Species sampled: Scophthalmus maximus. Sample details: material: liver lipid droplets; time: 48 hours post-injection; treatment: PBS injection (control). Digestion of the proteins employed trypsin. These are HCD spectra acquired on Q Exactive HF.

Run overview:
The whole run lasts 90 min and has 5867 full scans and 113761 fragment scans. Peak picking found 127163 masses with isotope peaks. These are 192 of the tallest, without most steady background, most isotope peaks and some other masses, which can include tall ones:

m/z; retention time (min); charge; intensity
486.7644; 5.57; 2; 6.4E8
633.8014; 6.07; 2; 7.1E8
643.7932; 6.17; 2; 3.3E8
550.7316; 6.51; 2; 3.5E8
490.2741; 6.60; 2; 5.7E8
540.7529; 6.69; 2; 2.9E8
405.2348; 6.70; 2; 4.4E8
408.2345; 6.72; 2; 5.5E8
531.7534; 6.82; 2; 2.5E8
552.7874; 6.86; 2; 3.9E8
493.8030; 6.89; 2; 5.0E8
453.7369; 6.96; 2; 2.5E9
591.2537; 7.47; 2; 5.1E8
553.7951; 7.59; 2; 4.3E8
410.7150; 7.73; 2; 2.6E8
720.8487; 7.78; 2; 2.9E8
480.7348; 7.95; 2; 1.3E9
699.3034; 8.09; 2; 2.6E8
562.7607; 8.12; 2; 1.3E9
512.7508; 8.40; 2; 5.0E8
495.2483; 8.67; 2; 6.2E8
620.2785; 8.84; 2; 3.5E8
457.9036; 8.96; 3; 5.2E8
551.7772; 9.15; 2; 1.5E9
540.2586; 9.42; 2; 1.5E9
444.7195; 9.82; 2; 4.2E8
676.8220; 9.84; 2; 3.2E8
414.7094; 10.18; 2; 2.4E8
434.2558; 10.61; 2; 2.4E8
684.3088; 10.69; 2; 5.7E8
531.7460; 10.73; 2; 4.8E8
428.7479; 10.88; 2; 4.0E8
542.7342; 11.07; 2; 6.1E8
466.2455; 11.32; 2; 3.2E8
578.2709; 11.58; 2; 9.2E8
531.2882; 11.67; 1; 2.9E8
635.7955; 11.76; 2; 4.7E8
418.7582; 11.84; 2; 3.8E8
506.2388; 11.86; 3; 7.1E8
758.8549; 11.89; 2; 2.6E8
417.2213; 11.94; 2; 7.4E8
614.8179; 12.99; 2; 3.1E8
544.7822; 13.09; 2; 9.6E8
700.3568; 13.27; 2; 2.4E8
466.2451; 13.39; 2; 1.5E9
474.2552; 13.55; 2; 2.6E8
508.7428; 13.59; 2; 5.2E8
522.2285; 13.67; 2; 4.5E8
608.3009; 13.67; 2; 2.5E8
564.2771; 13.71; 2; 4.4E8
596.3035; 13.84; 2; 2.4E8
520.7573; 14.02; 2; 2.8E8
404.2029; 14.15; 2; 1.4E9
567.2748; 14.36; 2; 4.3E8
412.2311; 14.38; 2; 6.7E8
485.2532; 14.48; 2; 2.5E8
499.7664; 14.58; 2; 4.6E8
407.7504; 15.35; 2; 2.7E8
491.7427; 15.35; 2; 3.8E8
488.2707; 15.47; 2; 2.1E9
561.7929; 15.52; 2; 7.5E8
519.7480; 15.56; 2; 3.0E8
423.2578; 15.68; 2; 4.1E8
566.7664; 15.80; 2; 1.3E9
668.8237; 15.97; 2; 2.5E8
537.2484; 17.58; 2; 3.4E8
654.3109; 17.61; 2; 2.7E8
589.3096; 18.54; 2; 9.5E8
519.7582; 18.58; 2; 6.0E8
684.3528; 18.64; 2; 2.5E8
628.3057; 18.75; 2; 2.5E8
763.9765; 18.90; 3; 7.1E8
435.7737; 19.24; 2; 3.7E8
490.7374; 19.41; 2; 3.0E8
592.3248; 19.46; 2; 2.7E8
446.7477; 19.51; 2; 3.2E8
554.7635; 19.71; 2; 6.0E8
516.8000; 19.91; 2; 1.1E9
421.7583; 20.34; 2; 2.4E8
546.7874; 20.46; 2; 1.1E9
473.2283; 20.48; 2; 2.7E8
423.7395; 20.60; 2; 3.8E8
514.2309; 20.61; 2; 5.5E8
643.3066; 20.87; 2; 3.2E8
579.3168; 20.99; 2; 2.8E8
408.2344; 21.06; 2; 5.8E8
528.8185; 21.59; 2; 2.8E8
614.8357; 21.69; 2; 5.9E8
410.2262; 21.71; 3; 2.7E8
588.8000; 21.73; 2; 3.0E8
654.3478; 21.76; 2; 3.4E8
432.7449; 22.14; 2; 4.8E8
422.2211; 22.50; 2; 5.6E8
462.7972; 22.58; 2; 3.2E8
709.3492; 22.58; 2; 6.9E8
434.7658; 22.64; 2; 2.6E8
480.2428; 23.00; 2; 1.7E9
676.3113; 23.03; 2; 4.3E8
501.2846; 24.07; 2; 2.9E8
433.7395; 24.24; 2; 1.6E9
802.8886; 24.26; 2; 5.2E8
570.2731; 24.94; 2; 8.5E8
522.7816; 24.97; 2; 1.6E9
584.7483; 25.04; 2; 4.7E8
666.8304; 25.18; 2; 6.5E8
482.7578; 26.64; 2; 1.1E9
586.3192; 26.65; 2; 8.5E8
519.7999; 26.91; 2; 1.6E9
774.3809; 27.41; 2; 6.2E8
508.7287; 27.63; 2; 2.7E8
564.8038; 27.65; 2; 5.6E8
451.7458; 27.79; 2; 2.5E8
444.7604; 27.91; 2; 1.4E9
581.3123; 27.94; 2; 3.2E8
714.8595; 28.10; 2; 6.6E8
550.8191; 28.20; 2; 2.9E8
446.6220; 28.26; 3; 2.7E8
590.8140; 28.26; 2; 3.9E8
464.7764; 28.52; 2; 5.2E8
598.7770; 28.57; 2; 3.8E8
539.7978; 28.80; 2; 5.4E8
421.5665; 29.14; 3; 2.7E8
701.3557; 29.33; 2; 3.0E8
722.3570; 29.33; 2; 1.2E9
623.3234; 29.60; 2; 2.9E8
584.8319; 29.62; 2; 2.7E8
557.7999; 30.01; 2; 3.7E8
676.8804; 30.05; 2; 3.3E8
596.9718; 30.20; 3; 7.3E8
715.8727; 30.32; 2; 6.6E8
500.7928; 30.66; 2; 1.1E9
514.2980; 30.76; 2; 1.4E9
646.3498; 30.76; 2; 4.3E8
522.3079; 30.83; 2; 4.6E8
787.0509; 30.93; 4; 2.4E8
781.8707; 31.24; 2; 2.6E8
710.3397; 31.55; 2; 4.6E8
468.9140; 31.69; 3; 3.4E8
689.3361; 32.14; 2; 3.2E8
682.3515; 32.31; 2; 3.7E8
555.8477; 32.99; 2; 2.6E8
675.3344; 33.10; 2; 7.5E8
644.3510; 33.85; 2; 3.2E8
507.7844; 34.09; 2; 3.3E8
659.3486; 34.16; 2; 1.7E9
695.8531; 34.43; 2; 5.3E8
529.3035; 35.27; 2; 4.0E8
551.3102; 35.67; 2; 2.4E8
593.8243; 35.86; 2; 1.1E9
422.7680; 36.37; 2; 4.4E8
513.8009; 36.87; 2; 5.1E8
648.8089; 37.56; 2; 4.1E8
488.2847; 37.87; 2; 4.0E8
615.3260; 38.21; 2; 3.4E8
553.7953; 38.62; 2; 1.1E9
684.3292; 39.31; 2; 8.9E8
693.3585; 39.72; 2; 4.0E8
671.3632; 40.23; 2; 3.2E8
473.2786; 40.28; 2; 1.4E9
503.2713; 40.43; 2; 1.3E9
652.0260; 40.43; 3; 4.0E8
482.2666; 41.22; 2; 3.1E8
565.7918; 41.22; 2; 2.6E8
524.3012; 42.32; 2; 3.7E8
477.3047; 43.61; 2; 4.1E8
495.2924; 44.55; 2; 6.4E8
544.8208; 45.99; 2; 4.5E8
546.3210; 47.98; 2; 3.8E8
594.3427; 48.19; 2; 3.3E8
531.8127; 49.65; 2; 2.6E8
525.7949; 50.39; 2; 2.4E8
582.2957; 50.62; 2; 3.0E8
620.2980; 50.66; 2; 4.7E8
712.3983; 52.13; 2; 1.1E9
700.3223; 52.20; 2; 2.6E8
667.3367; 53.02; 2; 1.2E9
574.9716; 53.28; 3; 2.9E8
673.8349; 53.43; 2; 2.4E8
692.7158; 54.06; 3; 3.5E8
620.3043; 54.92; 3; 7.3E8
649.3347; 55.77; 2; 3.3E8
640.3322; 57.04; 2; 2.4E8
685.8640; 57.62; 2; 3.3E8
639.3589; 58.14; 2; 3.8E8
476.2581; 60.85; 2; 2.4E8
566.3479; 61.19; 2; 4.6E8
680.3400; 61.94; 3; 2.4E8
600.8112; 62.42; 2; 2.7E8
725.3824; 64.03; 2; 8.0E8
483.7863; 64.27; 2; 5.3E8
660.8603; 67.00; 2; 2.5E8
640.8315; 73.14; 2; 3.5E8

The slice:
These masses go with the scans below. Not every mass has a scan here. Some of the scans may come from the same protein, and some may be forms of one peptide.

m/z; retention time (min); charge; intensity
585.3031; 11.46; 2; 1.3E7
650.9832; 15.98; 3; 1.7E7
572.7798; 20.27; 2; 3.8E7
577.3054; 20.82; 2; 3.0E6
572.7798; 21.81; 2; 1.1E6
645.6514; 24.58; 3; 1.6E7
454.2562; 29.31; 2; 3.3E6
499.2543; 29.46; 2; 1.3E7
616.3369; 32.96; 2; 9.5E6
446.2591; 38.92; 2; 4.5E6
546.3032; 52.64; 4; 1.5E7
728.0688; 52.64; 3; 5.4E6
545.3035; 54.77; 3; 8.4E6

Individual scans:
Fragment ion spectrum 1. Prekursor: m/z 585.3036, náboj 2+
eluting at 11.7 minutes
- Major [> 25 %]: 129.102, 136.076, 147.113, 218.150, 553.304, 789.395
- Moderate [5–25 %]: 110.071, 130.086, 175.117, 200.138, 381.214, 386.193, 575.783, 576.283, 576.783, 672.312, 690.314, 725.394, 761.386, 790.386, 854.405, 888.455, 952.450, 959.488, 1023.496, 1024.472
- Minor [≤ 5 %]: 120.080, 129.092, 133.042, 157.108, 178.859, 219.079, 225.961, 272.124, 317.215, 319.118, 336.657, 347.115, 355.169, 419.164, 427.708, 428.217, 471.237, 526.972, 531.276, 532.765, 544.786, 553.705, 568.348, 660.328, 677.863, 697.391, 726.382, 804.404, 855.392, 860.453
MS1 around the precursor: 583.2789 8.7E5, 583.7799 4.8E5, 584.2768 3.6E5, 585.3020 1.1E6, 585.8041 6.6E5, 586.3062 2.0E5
Candidates, best first:
1. RM(+15.99)DLASVYAK [firm, 98%]
Protein: Interferon-inducible protein 56 (SMAX5B_009236, A0A2U9C330)
Fragment assignments:
* 147.113 = y1
* 218.150 = y2
* 381.214 = y3
* 419.164 = b3
* 690.314 = b6
* 789.395 = b7
* 952.450 = b8
* 1023.496 = b9
* 129.102 = y1-18
* 130.086 = y1-17
* 200.138 = y2-18
* 672.312 = b6-18
* 336.657 = b6-18(2+)
* 725.394 = b7-64
* 386.193 = b7-18(2+)
* 888.455 = b8-64
* 553.304 = p-64(2+)
* 576.783 = p-17(2+)
* 136.076 = immonium Y

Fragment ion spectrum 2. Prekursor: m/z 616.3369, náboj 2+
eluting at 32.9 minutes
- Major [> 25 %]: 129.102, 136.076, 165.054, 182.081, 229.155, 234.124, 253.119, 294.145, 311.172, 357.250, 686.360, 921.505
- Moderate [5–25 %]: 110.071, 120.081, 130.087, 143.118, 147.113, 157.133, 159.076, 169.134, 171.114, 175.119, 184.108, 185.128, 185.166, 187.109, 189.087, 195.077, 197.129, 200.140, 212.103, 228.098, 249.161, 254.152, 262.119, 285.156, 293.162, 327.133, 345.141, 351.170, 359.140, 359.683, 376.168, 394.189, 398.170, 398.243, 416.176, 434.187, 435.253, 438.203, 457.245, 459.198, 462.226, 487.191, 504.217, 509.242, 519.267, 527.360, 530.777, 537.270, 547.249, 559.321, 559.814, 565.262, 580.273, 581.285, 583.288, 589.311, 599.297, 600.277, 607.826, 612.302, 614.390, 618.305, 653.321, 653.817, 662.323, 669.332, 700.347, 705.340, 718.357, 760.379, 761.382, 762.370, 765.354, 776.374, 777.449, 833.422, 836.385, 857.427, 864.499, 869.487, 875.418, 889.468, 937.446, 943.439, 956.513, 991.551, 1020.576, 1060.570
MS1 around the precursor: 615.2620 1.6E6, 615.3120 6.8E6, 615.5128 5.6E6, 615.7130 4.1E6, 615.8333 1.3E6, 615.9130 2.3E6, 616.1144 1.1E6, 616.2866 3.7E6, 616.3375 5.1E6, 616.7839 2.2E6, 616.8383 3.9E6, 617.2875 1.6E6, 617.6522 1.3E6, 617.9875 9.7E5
Candidates, best first:
1. NPVGSYSGIKPL [firm, 99%]
Protein: Interferon-inducible protein 56 (SMAX5B_009236, A0A2U9C330)
Fragment assignments:
* 229.155 = y2
* 357.250 = y3
* 527.360 = y5
* 614.390 = y6
* 777.449 = y7
* 864.499 = y8
* 921.505 = y9
* 1020.576 = y10
* 559.321 = y11(2+)
* 212.103 = b2
* 311.172 = b3
* 875.418 = b9
* 195.077 = b2-17
* 293.162 = b3-18
* 294.145 = b3-17
* 351.170 = b4-17
* 438.203 = b5-17
* 600.277 = b6-18
* 857.427 = b9-18
* 184.108 = a2
* 607.826 = p-17(2+)
* 254.152 = int. PVG
* 136.076 = immonium Y

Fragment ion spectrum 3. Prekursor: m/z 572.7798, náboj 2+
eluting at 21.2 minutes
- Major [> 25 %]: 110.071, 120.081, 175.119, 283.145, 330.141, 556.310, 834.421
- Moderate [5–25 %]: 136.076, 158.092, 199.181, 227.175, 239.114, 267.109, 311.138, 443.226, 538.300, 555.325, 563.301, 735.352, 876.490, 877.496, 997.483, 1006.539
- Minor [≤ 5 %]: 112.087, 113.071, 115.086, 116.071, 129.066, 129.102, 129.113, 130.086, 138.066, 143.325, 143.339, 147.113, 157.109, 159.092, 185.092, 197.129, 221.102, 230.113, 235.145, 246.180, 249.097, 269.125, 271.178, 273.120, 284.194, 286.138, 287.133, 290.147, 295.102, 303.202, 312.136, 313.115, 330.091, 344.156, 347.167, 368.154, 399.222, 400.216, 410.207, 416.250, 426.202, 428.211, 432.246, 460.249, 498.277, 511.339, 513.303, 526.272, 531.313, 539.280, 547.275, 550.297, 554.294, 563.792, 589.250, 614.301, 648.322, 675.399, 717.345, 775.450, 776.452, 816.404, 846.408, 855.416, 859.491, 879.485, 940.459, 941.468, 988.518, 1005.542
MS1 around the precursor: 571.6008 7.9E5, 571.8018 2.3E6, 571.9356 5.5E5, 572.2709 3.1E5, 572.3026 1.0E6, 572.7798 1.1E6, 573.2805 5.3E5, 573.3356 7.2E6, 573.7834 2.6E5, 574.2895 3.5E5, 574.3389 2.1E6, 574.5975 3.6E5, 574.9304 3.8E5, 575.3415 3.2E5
Candidates, best first:
1. FYVSTDEGVK [firm, 99%]
Protein: Interferon-inducible protein 56 (SMAX5B_009236, A0A2U9C330)
Fragment assignments:
* 147.113 = y1
* 246.180 = y2
* 303.202 = y3
* 432.246 = y4
* 547.275 = y5
* 648.322 = y6
* 735.352 = y7
* 834.421 = y8
* 997.483 = y9
* 311.138 = b2
* 410.207 = b3
* 129.102 = y1-18
* 130.086 = y1-17
* 717.345 = y7-18
* 816.404 = y8-18
* 283.145 = a2
* 286.138 = int. EGV
* 120.081 = immonium F
* 136.076 = immonium Y

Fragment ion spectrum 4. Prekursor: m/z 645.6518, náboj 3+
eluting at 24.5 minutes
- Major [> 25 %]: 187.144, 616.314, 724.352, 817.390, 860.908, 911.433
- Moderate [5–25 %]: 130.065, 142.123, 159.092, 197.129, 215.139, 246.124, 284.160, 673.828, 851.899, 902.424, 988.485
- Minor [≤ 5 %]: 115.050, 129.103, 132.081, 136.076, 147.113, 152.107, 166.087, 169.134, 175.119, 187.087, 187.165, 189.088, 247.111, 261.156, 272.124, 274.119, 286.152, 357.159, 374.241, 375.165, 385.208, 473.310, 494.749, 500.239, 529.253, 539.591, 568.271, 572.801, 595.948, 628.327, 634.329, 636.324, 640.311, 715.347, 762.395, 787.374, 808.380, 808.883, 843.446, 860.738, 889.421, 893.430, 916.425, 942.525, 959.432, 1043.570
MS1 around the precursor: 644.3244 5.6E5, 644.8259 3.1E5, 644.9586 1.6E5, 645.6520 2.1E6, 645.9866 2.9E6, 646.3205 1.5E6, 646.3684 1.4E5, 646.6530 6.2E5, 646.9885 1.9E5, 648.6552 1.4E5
Candidates, best first:
1. ITSWTDSRPEQSMIQR [firm, 99%]
Protein: Interferon-inducible protein 56 (SMAX5B_009236, A0A2U9C330)
Fragment assignments:
* 175.119 = y1
* 634.329 = y5
* 762.395 = y6
* 988.485 = y8
* 494.749 = y8(2+)
* 572.801 = y9(2+)
* 616.314 = y10(2+)
* 673.828 = y11(2+)
* 724.352 = y12(2+)
* 817.390 = y13(2+)
* 860.908 = y14(2+)
* 911.433 = y15(2+)
* 215.139 = b2
* 286.152 = y2-17
* 715.347 = y12-18(2+)
* 808.883 = y13-17(2+)
* 851.899 = y14-18(2+)
* 902.424 = y15-18(2+)
* 197.129 = b2-18
* 284.160 = b3-18
* 808.380 = b14-17(2+)
* 187.144 = a2
* 189.088 = int. TS
* 246.124 = int. SW-28
* 274.119 = int. SW
* 357.159 = int. TSW-18
* 375.165 = int. TSW
* 159.092 = immonium W

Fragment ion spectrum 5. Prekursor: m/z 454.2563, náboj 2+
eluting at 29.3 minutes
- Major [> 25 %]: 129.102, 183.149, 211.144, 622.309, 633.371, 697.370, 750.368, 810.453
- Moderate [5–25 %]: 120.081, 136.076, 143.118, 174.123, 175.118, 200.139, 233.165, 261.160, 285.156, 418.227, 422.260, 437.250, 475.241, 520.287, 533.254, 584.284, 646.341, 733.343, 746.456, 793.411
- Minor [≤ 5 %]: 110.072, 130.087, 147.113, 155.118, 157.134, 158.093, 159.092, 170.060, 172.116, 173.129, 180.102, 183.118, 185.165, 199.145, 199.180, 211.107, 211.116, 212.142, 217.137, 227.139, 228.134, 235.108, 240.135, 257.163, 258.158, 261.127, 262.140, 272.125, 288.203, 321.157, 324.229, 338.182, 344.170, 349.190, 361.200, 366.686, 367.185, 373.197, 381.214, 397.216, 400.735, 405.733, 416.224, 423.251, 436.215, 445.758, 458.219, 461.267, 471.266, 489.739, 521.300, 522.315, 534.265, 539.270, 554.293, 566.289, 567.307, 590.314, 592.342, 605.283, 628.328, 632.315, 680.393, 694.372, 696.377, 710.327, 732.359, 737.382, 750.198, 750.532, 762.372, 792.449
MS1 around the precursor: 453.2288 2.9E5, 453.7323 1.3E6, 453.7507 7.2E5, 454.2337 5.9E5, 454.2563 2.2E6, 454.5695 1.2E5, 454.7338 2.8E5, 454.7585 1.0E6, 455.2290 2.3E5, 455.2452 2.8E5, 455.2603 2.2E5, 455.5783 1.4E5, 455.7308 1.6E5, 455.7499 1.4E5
Candidates, best first:
1. PLLM(+15.99)VYR [firm, 99%]
Protein: Interferon-inducible protein 56 (SMAX5B_009236, A0A2U9C330)
Fragment assignments:
* 175.118 = y1
* 338.182 = y2
* 437.250 = y3
* 584.284 = y4
* 697.370 = y5
* 349.190 = y5(2+)
* 810.453 = y6
* 405.733 = y6(2+)
* 211.144 = b2
* 324.229 = b3
* 471.266 = b4
* 158.093 = y1-17
* 321.157 = y2-17
* 520.287 = y4-64
* 633.371 = y5-64
* 746.456 = y6-64
* 397.216 = y6-17(2+)
* 183.149 = a2
* 422.260 = p-64(2+)
* 136.076 = immonium Y

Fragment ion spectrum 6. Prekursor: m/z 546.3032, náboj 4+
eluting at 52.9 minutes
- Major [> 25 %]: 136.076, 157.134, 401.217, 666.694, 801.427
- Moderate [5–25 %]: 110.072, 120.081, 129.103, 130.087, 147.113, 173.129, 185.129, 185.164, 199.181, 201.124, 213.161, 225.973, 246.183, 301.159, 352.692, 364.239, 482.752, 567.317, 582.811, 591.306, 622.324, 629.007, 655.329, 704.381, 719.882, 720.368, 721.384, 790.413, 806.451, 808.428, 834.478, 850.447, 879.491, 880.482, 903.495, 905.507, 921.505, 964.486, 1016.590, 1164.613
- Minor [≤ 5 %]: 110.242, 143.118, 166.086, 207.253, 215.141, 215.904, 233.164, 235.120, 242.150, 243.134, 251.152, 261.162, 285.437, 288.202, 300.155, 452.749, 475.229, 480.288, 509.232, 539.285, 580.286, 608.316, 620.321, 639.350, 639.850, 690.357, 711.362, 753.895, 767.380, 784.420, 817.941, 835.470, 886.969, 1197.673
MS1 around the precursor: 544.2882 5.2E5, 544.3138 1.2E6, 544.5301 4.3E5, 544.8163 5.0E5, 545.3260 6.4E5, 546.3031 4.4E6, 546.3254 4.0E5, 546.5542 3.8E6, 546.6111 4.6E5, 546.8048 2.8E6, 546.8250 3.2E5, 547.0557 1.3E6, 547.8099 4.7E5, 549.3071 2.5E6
Candidates, best first:
1. AILLHEEVISLYPHSSFVK [firm, 99%]
Protein: Interferon-inducible protein 56 (SMAX5B_009236, A0A2U9C330)
Fragment assignments:
* 147.113 = y1
* 246.183 = y2
* 480.288 = y4
* 567.317 = y5
* 704.381 = y6
* 352.692 = y6(2+)
* 801.427 = y7
* 401.217 = y7(2+)
* 964.486 = y8
* 482.752 = y8(2+)
* 539.285 = y9(2+)
* 1164.613 = y10
* 582.811 = y10(2+)
* 639.350 = y11(2+)
* 817.941 = y14(2+)
* 591.306 = y15(3+)
* 629.007 = y16(3+)
* 666.694 = y17(3+)
* 185.129 = b2
* 806.451 = b7
* 905.507 = b8
* 129.103 = y1-18
* 130.087 = y1-17
* 157.134 = a2
* 173.129 = int. IS-28
* 185.164 = int. VI-28
* 201.124 = int. IS
* 213.161 = int. VI
* 235.120 = int. PH
* 251.152 = int. LH
* 110.072 = immonium H
* 120.081 = immonium F
* 136.076 = immonium Y
* 639.850 = y11(2+) 13C

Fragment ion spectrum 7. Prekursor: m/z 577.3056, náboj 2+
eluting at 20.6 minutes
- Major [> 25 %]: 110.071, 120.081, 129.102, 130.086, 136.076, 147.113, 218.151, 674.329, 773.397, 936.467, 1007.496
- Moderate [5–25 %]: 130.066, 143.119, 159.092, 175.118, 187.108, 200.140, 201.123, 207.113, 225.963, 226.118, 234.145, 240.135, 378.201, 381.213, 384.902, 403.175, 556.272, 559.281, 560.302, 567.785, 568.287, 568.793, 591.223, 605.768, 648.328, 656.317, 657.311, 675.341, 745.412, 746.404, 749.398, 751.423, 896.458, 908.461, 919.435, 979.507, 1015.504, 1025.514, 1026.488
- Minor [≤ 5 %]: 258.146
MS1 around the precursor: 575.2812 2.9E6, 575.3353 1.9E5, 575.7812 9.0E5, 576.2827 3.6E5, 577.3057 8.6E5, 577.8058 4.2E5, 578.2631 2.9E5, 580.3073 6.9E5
Against scan 1, this peptide measures about 16.00 Da lighter. Shared peaks include that scan's y1, y2 and y3. Shifted by that mass: scan 1's b3 to 403.175, b6 to 674.329, b7 to 773.397, b8 to 936.467, b9 to 1007.496.
Candidates, best first:
1. RMDLASVYAK [firm, 99%]
Protein: Interferon-inducible protein 56 (SMAX5B_009236, A0A2U9C330)
Fragment assignments:
* 147.113 = y1
* 218.151 = y2
* 381.213 = y3
* 403.175 = b3
* 674.329 = b6
* 773.397 = b7
* 936.467 = b8
* 1007.496 = b9
* 129.102 = y1-18
* 130.086 = y1-17
* 200.140 = y2-18
* 201.123 = y2-17
* 656.317 = b6-18
* 378.201 = b7-18(2+)
* 919.435 = b8-17
* 908.461 = a8
* 979.507 = a9
* 568.793 = p-17(2+)
* 187.108 = int. SV
* 240.135 = int. ASV-18
* 258.146 = int. ASV
* 136.076 = immonium Y

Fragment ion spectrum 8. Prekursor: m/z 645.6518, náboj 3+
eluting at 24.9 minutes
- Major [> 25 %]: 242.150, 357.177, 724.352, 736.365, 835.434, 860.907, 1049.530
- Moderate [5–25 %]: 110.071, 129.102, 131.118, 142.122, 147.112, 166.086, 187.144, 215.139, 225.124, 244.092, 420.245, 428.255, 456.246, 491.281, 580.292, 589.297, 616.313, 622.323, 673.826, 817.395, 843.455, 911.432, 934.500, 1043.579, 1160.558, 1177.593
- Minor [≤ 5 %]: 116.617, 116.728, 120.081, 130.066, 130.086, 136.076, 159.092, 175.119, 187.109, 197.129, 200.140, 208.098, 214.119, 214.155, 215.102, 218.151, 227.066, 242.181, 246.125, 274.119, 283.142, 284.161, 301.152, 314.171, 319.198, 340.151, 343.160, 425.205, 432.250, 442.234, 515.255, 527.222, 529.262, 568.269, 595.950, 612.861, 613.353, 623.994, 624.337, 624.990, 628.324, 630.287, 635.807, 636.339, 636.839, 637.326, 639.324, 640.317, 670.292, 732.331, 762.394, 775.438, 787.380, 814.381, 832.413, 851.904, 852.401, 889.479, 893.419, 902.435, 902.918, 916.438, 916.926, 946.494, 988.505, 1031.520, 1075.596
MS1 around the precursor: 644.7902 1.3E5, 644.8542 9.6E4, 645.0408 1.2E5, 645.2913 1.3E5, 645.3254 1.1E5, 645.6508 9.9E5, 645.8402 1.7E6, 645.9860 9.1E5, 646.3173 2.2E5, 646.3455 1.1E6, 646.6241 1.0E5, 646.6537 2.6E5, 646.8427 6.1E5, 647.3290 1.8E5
The same precursor as scan 4 and at about the same time. Recurring here: scan 4's y1, y6, y10(2+), y11(2+), y12(2+), y13(2+), y14(2+) and y15(2+).
Candidates, best first:
1. ITSWTDSRPEQSMIQR [firm, 99%]
Protein: Interferon-inducible protein 56 (SMAX5B_009236, A0A2U9C330)
Fragment assignments:
* 175.119 = y1
* 762.394 = y6
* 616.313 = y10(2+)
* 673.826 = y11(2+)
* 724.352 = y12(2+)
* 817.395 = y13(2+)
* 860.907 = y14(2+)
* 911.432 = y15(2+)
* 215.139 = b2
* 589.297 = b5
* 851.904 = y14-18(2+)
* 852.401 = y14-17(2+)
* 902.435 = y15-18(2+)
* 902.918 = y15-17(2+)
* 197.129 = b2-18
* 284.161 = b3-18
* 187.144 = a2
* 159.092 = immonium W
Another precursor seems to contribute: IQDVVNMATTAK, 2+, precursor 645.84. Ions: y1 147.112, y2 218.151, b2 242.150, y3 319.198, b3 357.177, y4 420.245, b4 456.246, y5 491.281, y6 622.323, y7 736.365, y8 835.434, y9 934.500, y10 1049.530, y11 1177.593

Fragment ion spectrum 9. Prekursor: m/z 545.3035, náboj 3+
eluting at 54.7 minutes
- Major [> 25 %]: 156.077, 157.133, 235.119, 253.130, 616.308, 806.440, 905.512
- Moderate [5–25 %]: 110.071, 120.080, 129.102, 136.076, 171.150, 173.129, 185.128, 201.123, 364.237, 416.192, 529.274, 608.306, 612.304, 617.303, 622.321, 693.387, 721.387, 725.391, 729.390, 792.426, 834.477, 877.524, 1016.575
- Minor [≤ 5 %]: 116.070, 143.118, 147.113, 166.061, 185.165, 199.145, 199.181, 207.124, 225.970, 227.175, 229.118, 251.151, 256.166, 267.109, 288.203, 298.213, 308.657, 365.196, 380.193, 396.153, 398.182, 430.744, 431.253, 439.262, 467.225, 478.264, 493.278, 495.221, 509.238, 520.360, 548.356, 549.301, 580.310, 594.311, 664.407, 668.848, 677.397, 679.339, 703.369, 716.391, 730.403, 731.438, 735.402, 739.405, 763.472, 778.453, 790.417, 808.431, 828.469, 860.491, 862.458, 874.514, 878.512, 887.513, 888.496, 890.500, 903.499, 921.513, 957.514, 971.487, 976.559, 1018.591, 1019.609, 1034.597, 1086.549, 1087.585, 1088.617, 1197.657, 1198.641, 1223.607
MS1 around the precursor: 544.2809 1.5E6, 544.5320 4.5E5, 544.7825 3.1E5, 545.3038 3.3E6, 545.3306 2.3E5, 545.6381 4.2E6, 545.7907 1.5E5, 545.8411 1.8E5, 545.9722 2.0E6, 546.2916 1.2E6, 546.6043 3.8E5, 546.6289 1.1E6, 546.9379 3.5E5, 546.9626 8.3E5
Compared with scan 6, the neutral mass is about 548.30 Da lighter. The peaks in common include scan 6's b2, b7 and b8. Shifted by that mass, divided by the ion's charge: scan 6's y7 to 253.130 (y2 here), y8 to 416.192 (y3 here), y10 to 616.308 (y5 here), y10(2+) to 308.657 (y5(2+) here), y11(2+) to 365.196 (y6(2+) here).
Candidates, best first:
1. AILLHEEVISLYPH [firm, 99%]
Protein: Interferon-inducible protein 56 (SMAX5B_009236, A0A2U9C330)
Fragment assignments:
* 156.077 = y1
* 253.130 = y2
* 416.192 = y3
* 529.274 = y4
* 616.308 = y5
* 308.657 = y5(2+)
* 729.390 = y6
* 365.196 = y6(2+)
* 828.469 = y7
* 957.514 = y8
* 1086.549 = y9
* 1223.607 = y10
* 612.304 = y10(2+)
* 668.848 = y11(2+)
* 725.391 = y12(2+)
* 185.128 = b2
* 298.213 = b3
* 548.356 = b5
* 677.397 = b6
* 806.440 = b7
* 905.512 = b8
* 1018.591 = b9
* 235.119 = y2-18
* 398.182 = y3-18
* 716.391 = y12-18(2+)
* 157.133 = a2
* 520.360 = a5
* 173.129 = int. IS-28
* 199.181 = int. IL-28
* 201.123 = int. IS
* 227.175 = int. IL
* 229.118 = int. EV
* 251.151 = int. LH
* 267.109 = int. HE
* 364.237 = int. LLH
* 380.193 = int. LHE
* 396.153 = int. HEE
* 493.278 = int. LLHE
* 495.221 = int. HEEV
* 509.238 = int. LHEE
* 110.071 = immonium H
* 136.076 = immonium Y

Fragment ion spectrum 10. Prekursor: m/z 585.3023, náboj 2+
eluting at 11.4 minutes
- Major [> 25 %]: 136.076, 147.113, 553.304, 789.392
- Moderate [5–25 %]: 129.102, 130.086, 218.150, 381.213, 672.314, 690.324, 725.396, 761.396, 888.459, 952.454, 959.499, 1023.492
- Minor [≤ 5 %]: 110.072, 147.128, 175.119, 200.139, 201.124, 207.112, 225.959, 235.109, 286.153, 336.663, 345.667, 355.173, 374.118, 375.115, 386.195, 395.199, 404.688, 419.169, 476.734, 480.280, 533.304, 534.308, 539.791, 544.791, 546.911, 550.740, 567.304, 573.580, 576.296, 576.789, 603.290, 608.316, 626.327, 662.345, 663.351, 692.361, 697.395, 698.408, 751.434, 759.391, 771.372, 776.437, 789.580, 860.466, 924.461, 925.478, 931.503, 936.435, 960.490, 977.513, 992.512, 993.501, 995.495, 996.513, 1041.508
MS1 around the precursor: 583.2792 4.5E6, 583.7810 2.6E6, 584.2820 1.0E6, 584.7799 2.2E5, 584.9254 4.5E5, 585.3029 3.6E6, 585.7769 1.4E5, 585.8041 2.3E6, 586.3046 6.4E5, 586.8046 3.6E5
The same precursor as scan 1 and at about the same time. Recurring here: that scan's b3, b6, b7, b8, b9, y1, y2 and y3.
Candidates, best first:
1. RM(+15.99)DLASVYAK [firm, 99%]
Protein: Interferon-inducible protein 56 (SMAX5B_009236, A0A2U9C330)
Fragment assignments:
* 147.113 = y1
* 218.150 = y2
* 381.213 = y3
* 480.280 = y4
* 751.434 = y7
* 419.169 = b3
* 603.290 = b5
* 690.324 = b6
* 345.667 = b6(2+)
* 789.392 = b7
* 395.199 = b7(2+)
* 952.454 = b8
* 476.734 = b8(2+)
* 1023.492 = b9
* 129.102 = y1-18
* 130.086 = y1-17
* 200.139 = y2-18
* 201.124 = y2-17
* 995.495 = y9-18
* 355.173 = b3-64
* 626.327 = b6-64
* 672.314 = b6-18
* 336.663 = b6-18(2+)
* 725.396 = b7-64
* 386.195 = b7-18(2+)
* 888.459 = b8-64
* 959.499 = b9-64
* 761.396 = a7
* 924.461 = a8
* 553.304 = p-64(2+)
* 576.296 = p-18(2+)
* 576.789 = p-17(2+)
* 207.112 = int. YA-28
* 235.109 = int. YA
* 136.076 = immonium Y

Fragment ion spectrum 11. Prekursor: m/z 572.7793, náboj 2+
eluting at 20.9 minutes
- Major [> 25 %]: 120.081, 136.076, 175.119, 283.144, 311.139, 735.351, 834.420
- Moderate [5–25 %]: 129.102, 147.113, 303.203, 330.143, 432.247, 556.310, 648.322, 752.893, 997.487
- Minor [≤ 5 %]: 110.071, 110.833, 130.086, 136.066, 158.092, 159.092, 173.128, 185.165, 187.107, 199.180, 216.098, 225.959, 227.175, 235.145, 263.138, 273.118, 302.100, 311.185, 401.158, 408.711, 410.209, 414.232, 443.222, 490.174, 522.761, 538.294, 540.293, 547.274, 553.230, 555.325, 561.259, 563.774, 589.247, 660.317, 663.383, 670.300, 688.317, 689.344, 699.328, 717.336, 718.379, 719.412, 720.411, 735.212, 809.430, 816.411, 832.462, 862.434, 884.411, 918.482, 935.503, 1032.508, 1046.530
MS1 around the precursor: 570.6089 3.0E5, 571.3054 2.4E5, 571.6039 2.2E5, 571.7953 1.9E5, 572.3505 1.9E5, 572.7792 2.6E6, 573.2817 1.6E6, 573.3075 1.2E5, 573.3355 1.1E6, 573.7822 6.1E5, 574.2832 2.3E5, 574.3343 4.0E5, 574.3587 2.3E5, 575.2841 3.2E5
Same precursor as scan 3 and at about the same time. Shared peaks include scan 3's y1, y3, y4, y5, y6, y7, y8 and y9.
Candidates, best first:
1. FYVSTDEGVK [firm, 99%]
Protein: Interferon-inducible protein 56 (SMAX5B_009236, A0A2U9C330)
Fragment assignments:
* 147.113 = y1
* 303.203 = y3
* 432.247 = y4
* 547.274 = y5
* 648.322 = y6
* 735.351 = y7
* 834.420 = y8
* 997.487 = y9
* 311.139 = b2
* 410.209 = b3
* 129.102 = y1-18
* 130.086 = y1-17
* 414.232 = y4-18
* 717.336 = y7-18
* 816.411 = y8-18
* 408.711 = y8-18(2+)
* 283.144 = a2
* 563.774 = p-18(2+)
* 187.107 = int. VS
* 235.145 = int. YV-28
* 263.138 = int. YV
* 302.100 = int. DEG
* 120.081 = immonium F
* 136.076 = immonium Y

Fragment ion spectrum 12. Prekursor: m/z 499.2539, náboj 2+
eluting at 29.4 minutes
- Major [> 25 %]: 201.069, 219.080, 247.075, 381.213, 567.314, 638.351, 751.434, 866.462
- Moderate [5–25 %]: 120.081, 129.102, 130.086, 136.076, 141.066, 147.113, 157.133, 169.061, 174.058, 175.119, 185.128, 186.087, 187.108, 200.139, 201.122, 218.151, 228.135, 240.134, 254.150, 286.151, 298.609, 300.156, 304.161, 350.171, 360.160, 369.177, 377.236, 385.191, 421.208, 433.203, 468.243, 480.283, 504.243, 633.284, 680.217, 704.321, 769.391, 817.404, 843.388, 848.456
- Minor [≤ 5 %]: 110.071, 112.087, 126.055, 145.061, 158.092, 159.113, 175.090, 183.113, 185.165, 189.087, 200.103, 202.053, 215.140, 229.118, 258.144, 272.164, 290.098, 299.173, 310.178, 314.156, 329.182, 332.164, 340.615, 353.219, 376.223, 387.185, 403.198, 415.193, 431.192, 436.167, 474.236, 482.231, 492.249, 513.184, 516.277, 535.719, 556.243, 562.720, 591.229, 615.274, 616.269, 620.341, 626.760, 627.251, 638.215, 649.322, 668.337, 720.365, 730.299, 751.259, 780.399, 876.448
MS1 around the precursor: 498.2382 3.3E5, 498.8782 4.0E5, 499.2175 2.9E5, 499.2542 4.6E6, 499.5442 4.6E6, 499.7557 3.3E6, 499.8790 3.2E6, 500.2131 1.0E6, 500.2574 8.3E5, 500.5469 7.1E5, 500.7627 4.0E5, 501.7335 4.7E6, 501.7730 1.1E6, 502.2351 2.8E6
Compared with scan 7, the neutral mass is about 156.10 Da lighter. The peaks in common include scan 7's y1, y2 and y3. Shifted by that mass: that scan's b3 to 247.075 (b2 here).
Candidates, best first:
1. MDLASVYAK [firm, 99%]
Protein: Interferon-inducible protein 56 (SMAX5B_009236, A0A2U9C330)
Fragment assignments:
* 147.113 = y1
* 218.151 = y2
* 381.213 = y3
* 480.283 = y4
* 567.314 = y5
* 638.351 = y6
* 751.434 = y7
* 376.223 = y7(2+)
* 866.462 = y8
* 247.075 = b2
* 360.160 = b3
* 431.192 = b4
* 129.102 = y1-18
* 130.086 = y1-17
* 200.139 = y2-18
* 201.122 = y2-17
* 620.341 = y6-18
* 848.456 = y8-18
* 219.080 = a2
* 332.164 = a3
* 403.198 = a4
* 157.133 = int. LA-28
* 159.113 = int. SV-28
* 185.128 = int. LA
* 187.108 = int. SV
* 229.118 = int. DL
* 240.134 = int. ASV-18
* 258.144 = int. ASV
* 300.156 = int. DLA
* 350.171 = int. SVY
* 387.185 = int. DLAS
* 421.208 = int. ASVY
* 136.076 = immonium Y

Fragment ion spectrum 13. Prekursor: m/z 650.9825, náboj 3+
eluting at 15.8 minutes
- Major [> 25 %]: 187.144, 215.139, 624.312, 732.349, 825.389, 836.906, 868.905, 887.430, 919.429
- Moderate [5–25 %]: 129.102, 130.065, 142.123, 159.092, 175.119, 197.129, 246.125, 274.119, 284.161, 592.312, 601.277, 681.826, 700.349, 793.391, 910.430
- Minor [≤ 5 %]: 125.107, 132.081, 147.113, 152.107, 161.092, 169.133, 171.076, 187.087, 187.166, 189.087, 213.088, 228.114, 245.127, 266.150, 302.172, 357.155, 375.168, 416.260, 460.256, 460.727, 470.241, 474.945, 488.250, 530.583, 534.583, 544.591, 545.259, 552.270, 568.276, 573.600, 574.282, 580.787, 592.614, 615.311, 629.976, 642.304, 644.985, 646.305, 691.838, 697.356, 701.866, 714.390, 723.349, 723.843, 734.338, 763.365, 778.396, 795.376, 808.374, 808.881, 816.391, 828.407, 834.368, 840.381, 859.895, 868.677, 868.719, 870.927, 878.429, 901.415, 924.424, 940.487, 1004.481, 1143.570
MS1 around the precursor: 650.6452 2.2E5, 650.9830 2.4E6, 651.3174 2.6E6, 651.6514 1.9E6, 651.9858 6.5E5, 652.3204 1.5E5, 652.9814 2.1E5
Compared with scan 4, this peptide measures about 15.99 Da heavier. Recurring here: that scan's b2 and y1. Shifted by that mass, divided by the ion's charge: scan 4's y8 to 1004.481, y10(2+) to 624.312, y11(2+) to 681.826, y12(2+) to 732.349, y13(2+) to 825.389.
Candidates, best first:
1. ITSWTDSRPEQSM(+15.99)IQR [firm, 99%]
Protein: Interferon-inducible protein 56 (SMAX5B_009236, A0A2U9C330)
Fragment assignments:
* 175.119 = y1
* 416.260 = y3
* 1004.481 = y8
* 624.312 = y10(2+)
* 681.826 = y11(2+)
* 732.349 = y12(2+)
* 825.389 = y13(2+)
* 868.905 = y14(2+)
* 919.429 = y15(2+)
* 215.139 = b2
* 302.172 = b3
* 488.250 = b4
* 714.390 = y6-64
* 940.487 = y8-64
* 592.312 = y10-64(2+)
* 615.311 = y10-18(2+)
* 700.349 = y12-64(2+)
* 723.349 = y12-18(2+)
* 723.843 = y12-17(2+)
* 793.391 = y13-64(2+)
* 816.391 = y13-18(2+)
* 836.906 = y14-64(2+)
* 859.895 = y14-18(2+)
* 887.430 = y15-64(2+)
* 910.430 = y15-18(2+)
* 197.129 = b2-18
* 284.161 = b3-18
* 470.241 = b4-18
* 642.304 = b11-18(2+)
* 187.144 = a2
* 460.256 = a4
* 644.985 = p-18(3+)
* 161.092 = int. TS-28
* 171.076 = int. TS-18
* 189.087 = int. TS
* 246.125 = int. SW-28
* 274.119 = int. SW
* 357.155 = int. TSW-18
* 375.168 = int. TSW
* 159.092 = immonium W

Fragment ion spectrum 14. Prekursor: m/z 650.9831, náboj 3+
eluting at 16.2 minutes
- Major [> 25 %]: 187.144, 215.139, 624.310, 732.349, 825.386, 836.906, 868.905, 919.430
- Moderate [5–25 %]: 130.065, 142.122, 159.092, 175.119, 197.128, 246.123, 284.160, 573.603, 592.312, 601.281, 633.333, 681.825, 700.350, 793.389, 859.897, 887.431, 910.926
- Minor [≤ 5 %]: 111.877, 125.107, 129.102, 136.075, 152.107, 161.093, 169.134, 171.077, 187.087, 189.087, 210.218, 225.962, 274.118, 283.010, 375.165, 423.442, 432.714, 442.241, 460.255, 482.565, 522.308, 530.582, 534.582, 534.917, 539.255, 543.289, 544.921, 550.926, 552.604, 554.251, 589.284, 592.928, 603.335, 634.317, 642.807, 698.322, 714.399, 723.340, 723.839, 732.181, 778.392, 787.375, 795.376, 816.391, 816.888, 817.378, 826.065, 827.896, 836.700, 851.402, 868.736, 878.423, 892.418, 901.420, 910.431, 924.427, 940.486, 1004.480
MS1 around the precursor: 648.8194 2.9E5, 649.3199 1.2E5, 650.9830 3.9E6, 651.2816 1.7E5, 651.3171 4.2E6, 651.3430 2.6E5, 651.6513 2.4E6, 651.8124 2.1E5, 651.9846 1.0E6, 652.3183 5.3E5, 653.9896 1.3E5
The same precursor as scan 13 and at about the same time. The peaks in common include that scan's y1, y8, y10(2+), y11(2+), y12(2+), y13(2+), y14(2+) and y15(2+).
Candidates, best first:
1. ITSWTDSRPEQSM(+15.99)IQR [firm, 99%]
Protein: Interferon-inducible protein 56 (SMAX5B_009236, A0A2U9C330)
Fragment assignments:
* 175.119 = y1
* 778.392 = y6
* 1004.480 = y8
* 624.310 = y10(2+)
* 681.825 = y11(2+)
* 732.349 = y12(2+)
* 825.386 = y13(2+)
* 868.905 = y14(2+)
* 919.430 = y15(2+)
* 215.139 = b2
* 940.486 = y8-64
* 592.312 = y10-64(2+)
* 700.350 = y12-64(2+)
* 723.340 = y12-18(2+)
* 723.839 = y12-17(2+)
* 793.389 = y13-64(2+)
* 816.391 = y13-18(2+)
* 836.906 = y14-64(2+)
* 859.897 = y14-18(2+)
* 887.431 = y15-64(2+)
* 910.431 = y15-18(2+)
* 197.128 = b2-18
* 284.160 = b3-18
* 187.144 = a2
* 161.093 = int. TS-28
* 171.077 = int. TS-18
* 189.087 = int. TS
* 246.123 = int. SW-28
* 274.118 = int. SW
* 375.165 = int. TSW
* 159.092 = immonium W
* 816.888 = y13-18(2+) 13C
* 910.926 = y15-18(2+) 13C

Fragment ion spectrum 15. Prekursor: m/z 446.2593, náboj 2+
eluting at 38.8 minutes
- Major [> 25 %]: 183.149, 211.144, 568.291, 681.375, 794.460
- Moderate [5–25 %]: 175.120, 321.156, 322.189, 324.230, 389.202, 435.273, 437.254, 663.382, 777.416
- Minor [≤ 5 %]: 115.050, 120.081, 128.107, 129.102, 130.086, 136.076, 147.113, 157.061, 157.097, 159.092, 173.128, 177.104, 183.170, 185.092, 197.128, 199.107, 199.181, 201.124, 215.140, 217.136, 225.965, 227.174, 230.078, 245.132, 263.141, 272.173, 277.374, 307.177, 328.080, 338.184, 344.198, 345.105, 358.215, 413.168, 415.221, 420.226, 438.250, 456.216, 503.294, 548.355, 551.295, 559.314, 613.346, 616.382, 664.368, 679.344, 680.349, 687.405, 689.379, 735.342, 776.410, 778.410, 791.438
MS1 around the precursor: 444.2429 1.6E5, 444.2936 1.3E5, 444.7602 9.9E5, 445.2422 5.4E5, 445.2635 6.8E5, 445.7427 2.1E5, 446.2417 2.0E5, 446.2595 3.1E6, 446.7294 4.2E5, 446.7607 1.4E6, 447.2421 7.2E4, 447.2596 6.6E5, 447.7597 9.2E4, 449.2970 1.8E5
Compared with scan 5, the neutral mass is about 15.99 Da lighter. Shared peaks include scan 5's b2, b3, y1, y2 and y3. Shifted by that mass: scan 5's y4 to 568.291, y5 to 681.375, y6 to 794.460.
Candidates, best first:
1. PLLMVYR [firm, 99%]
Protein: Interferon-inducible protein 56 (SMAX5B_009236, A0A2U9C330)
Fragment assignments:
* 175.120 = y1
* 338.184 = y2
* 437.254 = y3
* 568.291 = y4
* 681.375 = y5
* 794.460 = y6
* 211.144 = b2
* 324.230 = b3
* 321.156 = y2-17
* 420.226 = y3-17
* 183.149 = a2
* 199.181 = int. LL-28
* 217.136 = int. LM-28
* 227.174 = int. LL
* 245.132 = int. LM
* 263.141 = int. VY
* 358.215 = int. LLM
* 136.076 = immonium Y

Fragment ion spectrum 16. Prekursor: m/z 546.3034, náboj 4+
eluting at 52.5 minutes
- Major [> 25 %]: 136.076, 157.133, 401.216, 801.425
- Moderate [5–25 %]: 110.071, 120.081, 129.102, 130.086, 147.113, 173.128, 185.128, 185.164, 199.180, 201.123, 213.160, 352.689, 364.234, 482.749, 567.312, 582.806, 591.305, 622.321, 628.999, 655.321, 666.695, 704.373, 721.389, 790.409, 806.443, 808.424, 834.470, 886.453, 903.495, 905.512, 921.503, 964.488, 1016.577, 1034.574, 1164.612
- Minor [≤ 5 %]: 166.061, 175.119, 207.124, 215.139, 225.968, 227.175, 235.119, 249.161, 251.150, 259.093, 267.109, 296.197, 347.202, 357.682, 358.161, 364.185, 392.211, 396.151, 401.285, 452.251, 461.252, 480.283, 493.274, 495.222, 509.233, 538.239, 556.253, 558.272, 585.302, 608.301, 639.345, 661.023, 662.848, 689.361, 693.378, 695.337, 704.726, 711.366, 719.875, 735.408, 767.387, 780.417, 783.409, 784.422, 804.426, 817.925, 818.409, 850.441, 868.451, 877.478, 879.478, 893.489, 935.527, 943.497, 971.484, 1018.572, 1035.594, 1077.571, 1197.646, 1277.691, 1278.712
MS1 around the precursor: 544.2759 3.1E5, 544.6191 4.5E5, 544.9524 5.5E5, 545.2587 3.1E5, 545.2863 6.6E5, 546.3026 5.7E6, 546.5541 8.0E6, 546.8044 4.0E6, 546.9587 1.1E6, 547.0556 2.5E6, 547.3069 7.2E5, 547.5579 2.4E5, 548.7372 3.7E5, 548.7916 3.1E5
Same precursor as scan 6 and at about the same time. Recurring here: scan 6's y8(2+), y10, y10(2+), y11(2+), y14(2+), y15(3+), y16(3+) and y17(3+).
Candidates, best first:
1. AILLHEEVISLYPHSSFVK [firm, 99%]
Protein: Interferon-inducible protein 56 (SMAX5B_009236, A0A2U9C330)
Fragment assignments:
* 147.113 = y1
* 480.283 = y4
* 567.312 = y5
* 704.373 = y6
* 352.689 = y6(2+)
* 801.425 = y7
* 401.216 = y7(2+)
* 964.488 = y8
* 482.749 = y8(2+)
* 1077.571 = y9
* 1164.612 = y10
* 582.806 = y10(2+)
* 1277.691 = y11
* 639.345 = y11(2+)
* 817.925 = y14(2+)
* 886.453 = y15(2+)
* 591.305 = y15(3+)
* 628.999 = y16(3+)
* 666.695 = y17(3+)
* 185.128 = b2
* 806.443 = b7
* 905.512 = b8
* 129.102 = y1-18
* 130.086 = y1-17
* 783.409 = y7-18
* 392.211 = y7-18(2+)
* 157.133 = a2
* 173.128 = int. IS-28
* 185.164 = int. VI-28
* 199.180 = int. IL-28
* 201.123 = int. IS
* 207.124 = int. PH-28
* 213.160 = int. VI
* 227.175 = int. IL
* 235.119 = int. PH
* 251.150 = int. LH
* 259.093 = int. EE
* 267.109 = int. HE
* 358.161 = int. EEV
* 364.185 = int. SLY
* 364.234 = int. LLH
* 396.151 = int. HEE
* 493.274 = int. LLHE
* 495.222 = int. HEEV
* 509.233 = int. LHEE
* 556.253 = int. PHSSF
* 655.321 = int. PHSSFV
* 110.071 = immonium H
* 120.081 = immonium F
* 136.076 = immonium Y

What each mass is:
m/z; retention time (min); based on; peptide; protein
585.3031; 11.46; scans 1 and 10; RM(+15.99)DLASVYAK; Interferon-inducible protein 56 (A0A2U9C330)
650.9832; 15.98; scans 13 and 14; ITSWTDSRPEQSM(+15.99)IQR; Interferon-inducible protein 56 (A0A2U9C330)
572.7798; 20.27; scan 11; FYVSTDEGVK; Interferon-inducible protein 56 (A0A2U9C330)
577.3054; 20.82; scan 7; RMDLASVYAK; Interferon-inducible protein 56 (A0A2U9C330)
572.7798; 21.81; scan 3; FYVSTDEGVK; Interferon-inducible protein 56 (A0A2U9C330)
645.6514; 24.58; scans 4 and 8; ITSWTDSRPEQSMIQR; Interferon-inducible protein 56 (A0A2U9C330)
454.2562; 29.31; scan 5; PLLM(+15.99)VYR; Interferon-inducible protein 56 (A0A2U9C330)
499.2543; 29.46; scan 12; MDLASVYAK; Interferon-inducible protein 56 (A0A2U9C330)
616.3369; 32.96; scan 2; NPVGSYSGIKPL; Interferon-inducible protein 56 (A0A2U9C330)
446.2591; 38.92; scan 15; PLLMVYR; Interferon-inducible protein 56 (A0A2U9C330)
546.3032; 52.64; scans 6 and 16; AILLHEEVISLYPHSSFVK; Interferon-inducible protein 56 (A0A2U9C330)
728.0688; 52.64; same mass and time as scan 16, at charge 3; AILLHEEVISLYPHSSFVK; Interferon-inducible protein 56 (A0A2U9C330)
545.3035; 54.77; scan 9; AILLHEEVISLYPH; Interferon-inducible protein 56 (A0A2U9C330)

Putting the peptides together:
- Scans 1, 2, 3, 4, 5, 6, 7, 8, 9, 10, 11, 12, 13, 14, 15 and 16: 8 peptides of Interferon-inducible protein 56 (SMAX5B_009236, A0A2U9C330). These scans cover residues 245-271 and 298-342 of its 438 residues.